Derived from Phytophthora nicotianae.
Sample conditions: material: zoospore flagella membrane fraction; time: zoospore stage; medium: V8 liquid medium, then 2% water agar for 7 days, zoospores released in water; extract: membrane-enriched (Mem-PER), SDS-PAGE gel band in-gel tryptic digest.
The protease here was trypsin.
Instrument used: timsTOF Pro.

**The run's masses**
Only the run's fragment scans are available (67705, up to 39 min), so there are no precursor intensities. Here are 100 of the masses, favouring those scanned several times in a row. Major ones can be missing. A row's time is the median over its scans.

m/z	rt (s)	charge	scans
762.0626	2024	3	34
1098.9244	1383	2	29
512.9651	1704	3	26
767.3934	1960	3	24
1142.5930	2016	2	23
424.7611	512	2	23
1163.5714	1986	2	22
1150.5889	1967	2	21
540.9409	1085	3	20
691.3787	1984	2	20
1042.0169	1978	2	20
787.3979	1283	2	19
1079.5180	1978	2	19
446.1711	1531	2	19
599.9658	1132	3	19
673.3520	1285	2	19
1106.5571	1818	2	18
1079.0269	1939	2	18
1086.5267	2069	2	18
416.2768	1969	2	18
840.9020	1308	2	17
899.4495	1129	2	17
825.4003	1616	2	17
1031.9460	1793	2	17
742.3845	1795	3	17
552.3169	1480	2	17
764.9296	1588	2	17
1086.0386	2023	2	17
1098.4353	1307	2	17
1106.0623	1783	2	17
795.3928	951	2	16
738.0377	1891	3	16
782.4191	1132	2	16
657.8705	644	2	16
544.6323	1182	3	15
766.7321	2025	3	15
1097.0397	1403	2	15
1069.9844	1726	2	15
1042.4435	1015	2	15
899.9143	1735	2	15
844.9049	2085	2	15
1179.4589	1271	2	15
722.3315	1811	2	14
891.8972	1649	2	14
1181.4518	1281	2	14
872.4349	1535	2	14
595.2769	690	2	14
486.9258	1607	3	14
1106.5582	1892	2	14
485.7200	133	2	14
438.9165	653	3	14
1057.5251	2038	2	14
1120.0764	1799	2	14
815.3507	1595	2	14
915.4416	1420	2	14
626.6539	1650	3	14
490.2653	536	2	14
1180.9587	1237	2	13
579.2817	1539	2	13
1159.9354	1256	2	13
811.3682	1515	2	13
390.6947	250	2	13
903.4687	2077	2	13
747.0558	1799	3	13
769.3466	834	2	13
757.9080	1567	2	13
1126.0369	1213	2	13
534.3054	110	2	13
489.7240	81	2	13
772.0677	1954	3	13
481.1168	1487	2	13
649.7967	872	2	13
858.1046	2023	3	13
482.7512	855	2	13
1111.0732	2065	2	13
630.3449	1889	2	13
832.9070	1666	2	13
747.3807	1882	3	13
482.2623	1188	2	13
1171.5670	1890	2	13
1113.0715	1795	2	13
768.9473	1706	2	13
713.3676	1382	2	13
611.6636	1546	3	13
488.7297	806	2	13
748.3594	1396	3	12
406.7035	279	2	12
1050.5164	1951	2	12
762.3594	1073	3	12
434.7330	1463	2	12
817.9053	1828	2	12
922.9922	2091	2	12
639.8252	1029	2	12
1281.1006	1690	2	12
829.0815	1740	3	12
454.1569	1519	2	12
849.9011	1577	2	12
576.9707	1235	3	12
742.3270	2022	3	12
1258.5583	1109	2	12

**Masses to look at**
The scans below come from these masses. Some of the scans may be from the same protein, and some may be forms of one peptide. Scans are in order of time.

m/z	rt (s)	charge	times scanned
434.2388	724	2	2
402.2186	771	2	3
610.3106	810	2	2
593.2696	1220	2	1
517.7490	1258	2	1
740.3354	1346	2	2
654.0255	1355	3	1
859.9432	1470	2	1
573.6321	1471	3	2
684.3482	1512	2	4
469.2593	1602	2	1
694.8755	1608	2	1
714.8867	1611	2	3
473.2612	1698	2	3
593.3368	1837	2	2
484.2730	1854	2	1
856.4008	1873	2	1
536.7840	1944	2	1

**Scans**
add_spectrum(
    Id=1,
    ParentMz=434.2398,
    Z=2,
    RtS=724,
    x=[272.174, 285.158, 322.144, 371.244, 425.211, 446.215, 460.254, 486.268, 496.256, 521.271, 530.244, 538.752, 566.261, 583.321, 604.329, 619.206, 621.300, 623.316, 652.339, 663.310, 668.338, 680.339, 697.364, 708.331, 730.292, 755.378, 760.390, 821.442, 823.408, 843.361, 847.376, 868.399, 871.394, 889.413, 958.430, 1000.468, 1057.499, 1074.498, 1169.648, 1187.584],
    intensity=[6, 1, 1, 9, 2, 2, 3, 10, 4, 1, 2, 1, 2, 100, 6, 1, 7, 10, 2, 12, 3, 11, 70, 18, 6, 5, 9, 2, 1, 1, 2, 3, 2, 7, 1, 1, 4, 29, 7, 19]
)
Possible peptides:
- GINPDVPR - 99%
From: Glutamine--fructose-6-phosphate aminotransferase [isomerizing] (L917_13593, W2KPJ5)
Fragment annotation: 272.174: y2 | 285.158: b3 | 371.244: y3 | 486.268: y4 | 583.321: y5 | 680.339: y6-NH3 | 697.364: y6
Probable co-eluting peptide: IIGQEHYDVAR (3+), giving 460.254: y4 | 623.316: y5 | 1074.498: y9 | 1187.584: y10

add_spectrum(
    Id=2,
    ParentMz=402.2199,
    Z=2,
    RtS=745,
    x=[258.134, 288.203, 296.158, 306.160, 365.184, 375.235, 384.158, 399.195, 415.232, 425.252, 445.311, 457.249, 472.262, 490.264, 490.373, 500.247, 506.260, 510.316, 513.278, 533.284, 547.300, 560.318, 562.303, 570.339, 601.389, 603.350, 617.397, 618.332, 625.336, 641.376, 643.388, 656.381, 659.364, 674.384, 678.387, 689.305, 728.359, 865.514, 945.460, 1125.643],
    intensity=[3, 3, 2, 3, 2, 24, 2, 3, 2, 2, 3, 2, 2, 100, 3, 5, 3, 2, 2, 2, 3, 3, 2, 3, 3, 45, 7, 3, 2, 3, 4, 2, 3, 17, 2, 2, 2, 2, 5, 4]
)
Possible peptides:
- EAIDSLR - 95%
From: EF-hand domain-containing protein (L917_02010, W2LVF8)
Fragment annotation: 288.203: y2 | 296.158: b3-H2O | 375.235: y3 | 490.264: y4 | 603.350: y5 | 674.384: y6

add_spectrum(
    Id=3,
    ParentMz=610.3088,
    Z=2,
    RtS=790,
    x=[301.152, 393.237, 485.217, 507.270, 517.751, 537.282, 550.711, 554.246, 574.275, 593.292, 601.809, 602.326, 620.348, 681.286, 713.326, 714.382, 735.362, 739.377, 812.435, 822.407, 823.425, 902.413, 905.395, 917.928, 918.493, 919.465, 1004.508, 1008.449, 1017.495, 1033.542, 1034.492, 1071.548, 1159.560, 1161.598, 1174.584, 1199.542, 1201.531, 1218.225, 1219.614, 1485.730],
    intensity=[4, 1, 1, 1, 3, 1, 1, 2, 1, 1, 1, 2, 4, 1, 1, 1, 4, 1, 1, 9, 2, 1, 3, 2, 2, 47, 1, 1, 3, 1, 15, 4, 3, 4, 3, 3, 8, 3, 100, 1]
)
Possible peptides:
- GKDPSDLNAFR - 99%
From: Sorting nexin-2 (AM588_10006874, A0A0W8DHQ2)
Fragment annotation: 301.152: b3 | 507.270: y4 | 517.751: y9^2+ | 620.348: y5 | 822.407: y7 | 919.465: y8 | 1034.492: y9 | 1219.614: precursor

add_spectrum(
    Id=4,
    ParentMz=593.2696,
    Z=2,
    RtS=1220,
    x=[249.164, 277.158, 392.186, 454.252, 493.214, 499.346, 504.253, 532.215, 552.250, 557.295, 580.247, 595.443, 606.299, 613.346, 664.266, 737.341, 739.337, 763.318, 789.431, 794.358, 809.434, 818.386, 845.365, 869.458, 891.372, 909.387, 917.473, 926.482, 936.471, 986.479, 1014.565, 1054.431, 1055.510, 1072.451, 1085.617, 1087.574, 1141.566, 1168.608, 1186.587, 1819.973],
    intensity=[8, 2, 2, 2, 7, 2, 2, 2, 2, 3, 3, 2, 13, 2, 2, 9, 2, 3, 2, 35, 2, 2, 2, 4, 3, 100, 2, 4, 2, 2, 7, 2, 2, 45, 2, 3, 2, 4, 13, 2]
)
Possible peptides:
- LYDGMIDC[+57.0215]AK - 99%
From: Sorting nexin-2 (AM588_10006874, A0A0W8DHQ2)
Fragment annotation: 249.164: a2 | 277.158: b2 | 392.186: b3 | 493.214: y4 | 580.247: b5 | 606.299: y5 | 737.341: y6 | 794.358: y7 | 891.372: y8-H2O | 909.387: y8 | 1072.451: y9

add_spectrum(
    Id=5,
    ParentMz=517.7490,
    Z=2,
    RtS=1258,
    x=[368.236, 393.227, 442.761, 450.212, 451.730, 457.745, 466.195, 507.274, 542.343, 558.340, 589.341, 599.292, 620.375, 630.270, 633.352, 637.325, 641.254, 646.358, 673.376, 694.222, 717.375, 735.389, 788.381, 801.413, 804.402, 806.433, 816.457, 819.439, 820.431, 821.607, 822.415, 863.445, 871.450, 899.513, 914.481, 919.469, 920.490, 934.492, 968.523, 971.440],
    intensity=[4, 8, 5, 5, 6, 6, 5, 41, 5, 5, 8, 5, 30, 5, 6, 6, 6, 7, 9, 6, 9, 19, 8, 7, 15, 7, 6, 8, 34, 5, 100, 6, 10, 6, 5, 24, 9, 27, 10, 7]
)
Relative to scan 3, this peptide measures about 185.12 Da lighter. Recurring here: that scan's y4, y7 and y8.
Possible peptides:
- DPSDLNAFR - 90%
From: Sorting nexin-2 (AM588_10006874, A0A0W8DHQ2)
Fragment annotation: 393.227: y3 | 507.274: y4 | 717.375: y6-H2O | 735.389: y6 | 804.402: y7-H2O | 822.415: y7 | 919.469: y8

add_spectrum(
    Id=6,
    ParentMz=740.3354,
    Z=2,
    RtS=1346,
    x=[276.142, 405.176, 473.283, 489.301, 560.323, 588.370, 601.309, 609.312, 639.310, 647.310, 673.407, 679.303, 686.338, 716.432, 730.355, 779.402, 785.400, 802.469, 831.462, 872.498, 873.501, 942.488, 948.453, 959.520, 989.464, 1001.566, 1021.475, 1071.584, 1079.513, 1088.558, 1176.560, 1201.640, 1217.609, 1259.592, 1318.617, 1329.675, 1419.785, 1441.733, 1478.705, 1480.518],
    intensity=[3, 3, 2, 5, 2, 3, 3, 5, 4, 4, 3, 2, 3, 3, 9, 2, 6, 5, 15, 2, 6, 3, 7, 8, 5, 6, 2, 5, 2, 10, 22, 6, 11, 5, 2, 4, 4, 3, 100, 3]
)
Possible peptides: unknown

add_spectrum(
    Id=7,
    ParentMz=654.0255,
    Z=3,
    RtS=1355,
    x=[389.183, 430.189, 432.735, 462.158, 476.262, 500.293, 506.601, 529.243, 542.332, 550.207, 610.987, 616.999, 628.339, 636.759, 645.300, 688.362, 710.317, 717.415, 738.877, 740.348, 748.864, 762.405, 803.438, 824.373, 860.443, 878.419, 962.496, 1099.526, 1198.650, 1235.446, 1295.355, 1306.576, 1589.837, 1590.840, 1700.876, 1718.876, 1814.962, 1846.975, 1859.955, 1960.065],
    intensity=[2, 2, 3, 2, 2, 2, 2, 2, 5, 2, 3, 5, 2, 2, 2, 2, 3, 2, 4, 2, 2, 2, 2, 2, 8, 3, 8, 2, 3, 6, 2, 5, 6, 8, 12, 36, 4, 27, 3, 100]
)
Possible peptides:
- IKEITYLHAEGYPGGALK - 99%
From: Glutamine--fructose-6-phosphate aminotransferase [isomerizing] (L917_13593, W2KPJ5)
Fragment annotation: 542.332: y6 | 628.339: b11^2+ | 688.362: y13^2+ | 738.877: y14^2+ | 962.496: y10 | 1198.650: b10 | 1589.837: y15 | 1590.840: y15 M+1 | 1700.876: b16 | 1718.876: y16 | 1846.975: y17 | 1960.065: precursor

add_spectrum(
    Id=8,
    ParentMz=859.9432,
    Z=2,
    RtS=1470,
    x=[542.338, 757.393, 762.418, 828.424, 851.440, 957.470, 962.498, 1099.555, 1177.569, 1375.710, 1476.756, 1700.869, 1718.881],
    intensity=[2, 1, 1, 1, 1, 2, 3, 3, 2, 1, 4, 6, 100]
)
Relative to scan 7, the neutral mass is about 241.18 Da lighter. Recurring here: that scan's y6 and y10. Shifted by that mass: scan 7's b10 to 957.470 (b8 here).
Possible peptides:
- EITYLHAEGYPGGALK - 90%
From: Glutamine--fructose-6-phosphate aminotransferase [isomerizing] (L917_13593, W2KPJ5)
Fragment annotation: 542.338: y6 | 757.393: b6 | 762.418: y8 | 828.424: b7 | 851.440: precursor-NH3^2+ | 957.470: b8 | 962.498: y10 | 1099.555: y11 | 1177.569: b10 | 1375.710: y13 | 1476.756: y14 | 1718.881: precursor

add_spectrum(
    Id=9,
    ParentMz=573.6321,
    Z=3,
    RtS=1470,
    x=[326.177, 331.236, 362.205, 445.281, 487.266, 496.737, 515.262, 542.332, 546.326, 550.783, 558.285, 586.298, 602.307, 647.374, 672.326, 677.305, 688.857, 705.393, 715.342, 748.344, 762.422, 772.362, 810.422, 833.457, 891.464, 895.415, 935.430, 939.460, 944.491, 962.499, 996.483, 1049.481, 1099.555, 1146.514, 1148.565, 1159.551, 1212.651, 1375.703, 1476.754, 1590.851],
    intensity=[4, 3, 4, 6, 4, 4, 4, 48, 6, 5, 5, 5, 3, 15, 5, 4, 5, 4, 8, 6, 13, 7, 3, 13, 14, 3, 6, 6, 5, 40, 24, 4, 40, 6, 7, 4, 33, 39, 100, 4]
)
Same neutral mass as scan 8, at another charge and at about the same time. The peaks in common include scan 8's y6, y8, y10, y11, y13 and y14.
Possible peptides:
- EITYLHAEGYPGGALK - 99%
From: Glutamine--fructose-6-phosphate aminotransferase [isomerizing] (L917_13593, W2KPJ5)
Fragment annotation: 326.177: b3-H2O | 331.236: y3 | 445.281: y5 | 515.262: int(TYLH) | 542.332: y6 | 705.393: y7 | 762.422: y8 | 810.422: b7-H2O | 891.464: y9 | 939.460: b8-H2O | 944.491: y10-H2O | 962.499: y10 | 996.483: b9-H2O | 1099.555: y11 | 1159.551: b10-H2O | 1212.651: y12 | 1375.703: y13 | 1476.754: y14
Probable co-eluting peptide: AIEWTAISQK (2+), giving 362.205: y3 | 546.326: y5 | 647.374: y6 | 833.457: y7

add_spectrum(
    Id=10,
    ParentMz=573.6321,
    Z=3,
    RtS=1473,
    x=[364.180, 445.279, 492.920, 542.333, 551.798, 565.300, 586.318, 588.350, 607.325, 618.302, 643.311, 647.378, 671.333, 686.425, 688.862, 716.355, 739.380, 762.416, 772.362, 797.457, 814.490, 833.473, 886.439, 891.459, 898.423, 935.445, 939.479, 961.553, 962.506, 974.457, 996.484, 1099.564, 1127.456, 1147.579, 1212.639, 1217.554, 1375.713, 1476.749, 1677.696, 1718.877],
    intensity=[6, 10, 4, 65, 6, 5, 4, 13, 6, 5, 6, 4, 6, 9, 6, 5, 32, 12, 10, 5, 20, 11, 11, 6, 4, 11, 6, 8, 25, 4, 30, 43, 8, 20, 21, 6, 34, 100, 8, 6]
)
The same precursor as scan 9 and at about the same time. The peaks in common include that scan's y6, y8, y9, y10, y11, y12, y13 and y14.
Possible peptides:
- EITYLHAEGYPGGALK - 99%
From: Glutamine--fructose-6-phosphate aminotransferase [isomerizing] (L917_13593, W2KPJ5)
Fragment annotation: 445.279: y5 | 492.920: y14^3+ | 542.333: y6 | 739.380: b6-H2O | 762.416: y8 | 891.459: y9 | 962.506: y10 | 996.484: b9-H2O | 1099.564: y11 | 1212.639: y12 | 1375.713: y13 | 1476.749: y14 | 1718.877: precursor

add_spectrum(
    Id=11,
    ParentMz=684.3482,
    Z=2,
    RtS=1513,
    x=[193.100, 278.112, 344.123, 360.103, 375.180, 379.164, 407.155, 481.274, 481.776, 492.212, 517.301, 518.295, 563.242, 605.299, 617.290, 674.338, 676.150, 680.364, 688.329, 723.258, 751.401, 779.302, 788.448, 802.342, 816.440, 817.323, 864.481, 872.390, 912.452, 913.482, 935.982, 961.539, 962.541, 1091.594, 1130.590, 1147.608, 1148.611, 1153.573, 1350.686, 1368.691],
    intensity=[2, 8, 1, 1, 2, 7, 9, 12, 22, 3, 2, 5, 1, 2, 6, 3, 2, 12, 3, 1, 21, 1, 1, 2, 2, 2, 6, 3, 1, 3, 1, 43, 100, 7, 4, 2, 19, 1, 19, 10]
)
Possible peptides:
- GYGEPIAYEGALK - 99%
From: Glutamine--fructose-6-phosphate aminotransferase [isomerizing] (L917_13593, W2KPJ5)
Fragment annotation: 193.100: a2 | 278.112: b3 | 379.164: a4 | 407.155: b4 | 481.274: y9^2+ | 517.301: y5 | 617.290: b6 | 680.364: y6 | 688.329: b7 | 751.401: y7 | 864.481: y8 | 961.539: y9 | 1130.590: y11-NH3 | 1147.608: y11

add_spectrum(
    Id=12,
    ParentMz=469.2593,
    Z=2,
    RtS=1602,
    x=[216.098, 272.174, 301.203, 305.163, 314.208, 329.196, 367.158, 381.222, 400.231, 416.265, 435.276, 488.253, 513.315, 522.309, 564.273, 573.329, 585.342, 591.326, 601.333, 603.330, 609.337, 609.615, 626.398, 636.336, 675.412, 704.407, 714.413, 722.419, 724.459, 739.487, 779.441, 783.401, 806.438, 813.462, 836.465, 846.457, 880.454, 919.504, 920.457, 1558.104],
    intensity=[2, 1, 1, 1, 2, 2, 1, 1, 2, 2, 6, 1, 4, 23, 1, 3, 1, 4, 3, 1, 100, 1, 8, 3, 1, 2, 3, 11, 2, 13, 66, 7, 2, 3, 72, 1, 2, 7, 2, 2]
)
Possible peptides:
- TGGLSSIFR - 99%
From: Sorting nexin-2 (AM588_10006874, A0A0W8DHQ2)
Fragment annotation: 216.098: b3 | 305.163: y2-NH3 | 381.222: y7-H2O^2+ | 435.276: y3 | 522.309: y4 | 591.326: y5-H2O | 609.337: y5 | 704.407: y6-H2O | 722.419: y6 | 779.441: y7 | 836.465: y8

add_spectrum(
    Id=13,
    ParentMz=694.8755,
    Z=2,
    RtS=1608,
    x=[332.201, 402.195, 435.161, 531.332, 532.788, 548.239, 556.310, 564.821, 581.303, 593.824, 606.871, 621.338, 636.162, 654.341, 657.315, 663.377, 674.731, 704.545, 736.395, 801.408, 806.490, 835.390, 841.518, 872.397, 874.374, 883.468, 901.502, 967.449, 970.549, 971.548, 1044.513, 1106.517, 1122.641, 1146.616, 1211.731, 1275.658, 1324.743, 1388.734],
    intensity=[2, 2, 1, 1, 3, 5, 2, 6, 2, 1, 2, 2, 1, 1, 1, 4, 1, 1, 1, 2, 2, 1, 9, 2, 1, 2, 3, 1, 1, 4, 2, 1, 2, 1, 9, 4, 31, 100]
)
Possible peptides:
- LM[+15.9949]SAEHLFVLGR - 90%
From: Glutamine--fructose-6-phosphate aminotransferase [isomerizing] (L917_13593, W2KPJ5)
Fragment annotation: 548.239: b5 | 564.821: y10^2+ | 841.518: y7 | 970.549: y8 | 1044.513: b9 | 1275.658: y11 | 1388.734: precursor

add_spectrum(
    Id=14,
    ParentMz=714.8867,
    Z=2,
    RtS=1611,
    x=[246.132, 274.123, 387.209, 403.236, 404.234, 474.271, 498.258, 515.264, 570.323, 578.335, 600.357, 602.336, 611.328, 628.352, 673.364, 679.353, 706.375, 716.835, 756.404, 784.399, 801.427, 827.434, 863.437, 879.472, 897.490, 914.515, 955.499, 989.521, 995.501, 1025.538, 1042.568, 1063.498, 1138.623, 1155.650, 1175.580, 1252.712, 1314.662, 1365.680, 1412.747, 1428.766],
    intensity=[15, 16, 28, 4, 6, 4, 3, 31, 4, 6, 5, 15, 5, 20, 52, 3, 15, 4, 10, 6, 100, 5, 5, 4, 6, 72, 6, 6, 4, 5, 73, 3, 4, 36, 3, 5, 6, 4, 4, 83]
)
Possible peptides:
- C[+57.0215]LLQIQAQAVER - 99%
From: Sorting nexin-2 (AM588_10006874, A0A0W8DHQ2)
Fragment annotation: 274.123: b2 | 387.209: b3 | 403.236: y3 | 474.271: y4 | 515.264: b4 | 578.335: y10^2+ | 600.357: a5 | 602.336: y5 | 611.328: b5-NH3 | 628.352: b5 | 673.364: y6 | 706.375: precursor-NH3^2+ | 756.404: b6 | 784.399: y7-NH3 | 801.427: y7 | 827.434: b7 | 897.490: y8-NH3 | 914.515: y8 | 955.499: b8 | 1025.538: y9-NH3 | 1042.568: y9 | 1138.623: y10-NH3 | 1155.650: y10 | 1428.766: precursor

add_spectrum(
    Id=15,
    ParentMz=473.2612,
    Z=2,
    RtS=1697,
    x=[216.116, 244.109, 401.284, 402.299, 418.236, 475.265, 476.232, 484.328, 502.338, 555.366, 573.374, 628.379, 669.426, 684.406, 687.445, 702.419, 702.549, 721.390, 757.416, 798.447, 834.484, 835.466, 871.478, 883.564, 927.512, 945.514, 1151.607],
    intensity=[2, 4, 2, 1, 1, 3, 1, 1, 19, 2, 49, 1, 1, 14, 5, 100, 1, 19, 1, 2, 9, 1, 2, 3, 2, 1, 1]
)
Possible peptides:
- GWEATLLR - 99%
From: Sorting nexin-2 (AM588_10006874, A0A0W8DHQ2)
Fragment annotation: 216.116: a2 | 244.109: b2 | 401.284: y3 | 484.328: y4-H2O | 502.338: y4 | 555.366: y5-H2O | 573.374: y5 | 684.406: y6-H2O | 702.419: y6 | 871.478: y7-NH3 | 945.514: precursor

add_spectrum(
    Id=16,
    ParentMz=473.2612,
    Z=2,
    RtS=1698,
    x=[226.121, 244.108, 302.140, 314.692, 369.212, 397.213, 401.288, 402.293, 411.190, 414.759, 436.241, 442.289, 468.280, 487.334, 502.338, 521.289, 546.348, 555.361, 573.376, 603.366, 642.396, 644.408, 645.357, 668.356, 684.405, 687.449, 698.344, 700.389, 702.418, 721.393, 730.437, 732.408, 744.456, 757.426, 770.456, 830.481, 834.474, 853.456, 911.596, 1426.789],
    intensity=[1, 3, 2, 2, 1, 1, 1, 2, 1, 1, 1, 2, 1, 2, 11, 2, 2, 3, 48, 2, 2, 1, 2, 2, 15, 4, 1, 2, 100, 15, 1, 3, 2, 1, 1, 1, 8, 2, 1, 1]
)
Same precursor as scan 15 and at about the same time. Shared peaks include scan 15's b2, y3, y4, y5 and y6.
Possible peptides:
- GWEATLLR - 99%
From: Sorting nexin-2 (AM588_10006874, A0A0W8DHQ2)
Fragment annotation: 244.108: b2 | 401.288: y3 | 436.241: y7-NH3^2+ | 502.338: y4 | 555.361: y5-H2O | 573.376: y5 | 684.405: y6-H2O | 702.418: y6

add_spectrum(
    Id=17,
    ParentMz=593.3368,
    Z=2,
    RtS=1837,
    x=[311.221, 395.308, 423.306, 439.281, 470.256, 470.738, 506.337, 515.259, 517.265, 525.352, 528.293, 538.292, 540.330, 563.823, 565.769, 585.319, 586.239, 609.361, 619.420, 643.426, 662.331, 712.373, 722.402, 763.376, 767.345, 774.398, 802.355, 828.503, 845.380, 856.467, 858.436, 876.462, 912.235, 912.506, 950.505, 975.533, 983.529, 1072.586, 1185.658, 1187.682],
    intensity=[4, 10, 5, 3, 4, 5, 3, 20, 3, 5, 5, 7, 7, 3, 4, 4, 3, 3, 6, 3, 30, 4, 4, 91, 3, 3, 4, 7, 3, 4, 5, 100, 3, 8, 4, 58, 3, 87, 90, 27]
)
Possible peptides:
- LPVITFPQDR - 99%
From: Small ribosomal subunit protein mS23 (L915_10082, W2GRV9)
Fragment annotation: 506.337: b5-H2O | 515.259: y4 | 662.331: y5 | 763.376: y6 | 876.462: y7 | 975.533: y8 | 1072.586: y9

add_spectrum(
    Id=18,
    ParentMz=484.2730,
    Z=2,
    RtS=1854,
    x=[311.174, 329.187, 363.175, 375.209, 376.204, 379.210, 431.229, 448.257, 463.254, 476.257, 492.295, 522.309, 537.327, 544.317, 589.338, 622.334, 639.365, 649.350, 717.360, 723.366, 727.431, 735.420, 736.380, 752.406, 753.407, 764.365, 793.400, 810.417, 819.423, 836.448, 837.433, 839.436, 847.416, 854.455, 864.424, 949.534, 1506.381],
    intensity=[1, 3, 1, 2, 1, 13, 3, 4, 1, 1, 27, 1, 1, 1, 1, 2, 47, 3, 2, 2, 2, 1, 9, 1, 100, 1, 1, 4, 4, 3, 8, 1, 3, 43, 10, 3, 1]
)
Possible peptides:
- LTNFLFGR - 99%
From: EF-hand domain-containing protein (L917_02010, W2LVF8)
Fragment annotation: 311.174: b3-H2O | 329.187: b3 | 379.210: y3 | 448.257: a4 | 476.257: b4 | 492.295: y4 | 589.338: b5 | 622.334: y5-NH3 | 639.365: y5 | 736.380: y6-NH3 | 753.407: y6 | 836.448: y7-H2O | 837.433: y7-NH3 | 854.455: y7

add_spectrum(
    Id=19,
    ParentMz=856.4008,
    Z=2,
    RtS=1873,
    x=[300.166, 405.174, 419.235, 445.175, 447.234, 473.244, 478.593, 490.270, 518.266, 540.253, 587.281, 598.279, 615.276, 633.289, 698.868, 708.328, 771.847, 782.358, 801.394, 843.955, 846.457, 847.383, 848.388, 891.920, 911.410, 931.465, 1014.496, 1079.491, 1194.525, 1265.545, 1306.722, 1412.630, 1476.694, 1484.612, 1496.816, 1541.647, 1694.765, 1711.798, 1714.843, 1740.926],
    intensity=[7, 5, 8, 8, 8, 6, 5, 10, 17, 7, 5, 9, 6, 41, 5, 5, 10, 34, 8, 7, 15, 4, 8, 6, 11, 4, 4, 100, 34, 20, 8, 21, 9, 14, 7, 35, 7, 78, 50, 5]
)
Possible peptides:
- GIEFADPAEYDDIEK - 90%
From: Small ribosomal subunit protein mS23 (L915_10082, W2GRV9)
Fragment annotation: 490.270: a5 | 518.266: b5 | 540.253: y9^2+ | 615.276: b6-H2O | 633.289: b6 | 782.358: y6 | 847.383: precursor-H2O^2+ | 911.410: y7 | 1079.491: y9 | 1194.525: y10 | 1265.545: y11 | 1412.630: y12 | 1541.647: y13

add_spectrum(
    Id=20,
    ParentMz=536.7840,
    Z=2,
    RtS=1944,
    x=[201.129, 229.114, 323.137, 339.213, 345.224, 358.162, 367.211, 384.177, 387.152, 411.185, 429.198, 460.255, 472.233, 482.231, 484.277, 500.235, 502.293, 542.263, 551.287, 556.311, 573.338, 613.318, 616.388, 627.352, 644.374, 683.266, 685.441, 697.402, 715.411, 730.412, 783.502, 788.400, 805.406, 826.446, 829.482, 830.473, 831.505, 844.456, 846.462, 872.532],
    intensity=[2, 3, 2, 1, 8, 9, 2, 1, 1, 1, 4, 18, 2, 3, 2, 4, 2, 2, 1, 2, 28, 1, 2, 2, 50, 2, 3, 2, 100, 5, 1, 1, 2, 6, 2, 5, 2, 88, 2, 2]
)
Possible peptides:
- DLEAALDGLR - 99%
From: EF-hand domain-containing protein (L917_02010, W2LVF8)
Fragment annotation: 229.114: b2 | 345.224: y3 | 358.162: b3 | 411.185: b4-H2O | 429.198: b4 | 460.255: y4 | 482.231: b5-H2O | 500.235: b5 | 556.311: y5-NH3 | 573.338: y5 | 613.318: b6 | 627.352: y6-NH3 | 644.374: y6 | 697.402: y7-H2O | 715.411: y7 | 826.446: y8-H2O | 844.456: y8

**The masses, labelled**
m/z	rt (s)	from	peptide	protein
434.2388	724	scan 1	GINPDVPR	Glutamine--fructose-6-phosphate aminotransferase [isomerizing] (W2KPJ5)
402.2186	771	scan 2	EAIDSLR	EF-hand domain-containing protein (W2LVF8)
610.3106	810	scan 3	GKDPSDLNAFR	Sorting nexin-2 (A0A0W8DHQ2)
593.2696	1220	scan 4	LYDGMIDC[+57.0215]AK	Sorting nexin-2 (A0A0W8DHQ2)
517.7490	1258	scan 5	DPSDLNAFR	Sorting nexin-2 (A0A0W8DHQ2)
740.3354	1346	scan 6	no label	-
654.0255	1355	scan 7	IKEITYLHAEGYPGGALK	Glutamine--fructose-6-phosphate aminotransferase [isomerizing] (W2KPJ5)
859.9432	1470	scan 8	EITYLHAEGYPGGALK	Glutamine--fructose-6-phosphate aminotransferase [isomerizing] (W2KPJ5)
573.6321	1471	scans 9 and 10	EITYLHAEGYPGGALK	Glutamine--fructose-6-phosphate aminotransferase [isomerizing] (W2KPJ5)
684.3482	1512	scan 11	GYGEPIAYEGALK	Glutamine--fructose-6-phosphate aminotransferase [isomerizing] (W2KPJ5)
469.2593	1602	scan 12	TGGLSSIFR	Sorting nexin-2 (A0A0W8DHQ2)
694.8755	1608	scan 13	LM[+15.9949]SAEHLFVLGR	Glutamine--fructose-6-phosphate aminotransferase [isomerizing] (W2KPJ5)
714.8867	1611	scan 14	C[+57.0215]LLQIQAQAVER	Sorting nexin-2 (A0A0W8DHQ2)
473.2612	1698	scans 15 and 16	GWEATLLR	Sorting nexin-2 (A0A0W8DHQ2)
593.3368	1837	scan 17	LPVITFPQDR	Small ribosomal subunit protein mS23 (W2GRV9)
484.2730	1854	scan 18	LTNFLFGR	EF-hand domain-containing protein (W2LVF8)
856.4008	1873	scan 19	GIEFADPAEYDDIEK	Small ribosomal subunit protein mS23 (W2GRV9)
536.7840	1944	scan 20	DLEAALDGLR	EF-hand domain-containing protein (W2LVF8)

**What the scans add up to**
- Scans 1, 7, 8, 9, 10, 11 and 13: 5 peptides of Glutamine--fructose-6-phosphate aminotransferase [isomerizing] (L917_13593, W2KPJ5). These scans cover residues 549-591 and 685-692 of its 701 residues.
- Scans 2, 18 and 20: 3 peptides of EF-hand domain-containing protein (L917_02010, W2LVF8). These scans cover residues 141-147, 276-283 and 292-301 of its 486 residues.
- Scans 3, 4, 5, 12, 14, 15 and 16: 6 peptides of Sorting nexin-2 (AM588_10006874, A0A0W8DHQ2). These scans cover residues 391-402, 407-416, 421-437 and 460-470 of its 558 residues.
- Scans 17 and 19: 2 peptides of Small ribosomal subunit protein mS23 (L915_10082, W2GRV9). These scans cover residues 49-58 and 121-135 of its 168 residues.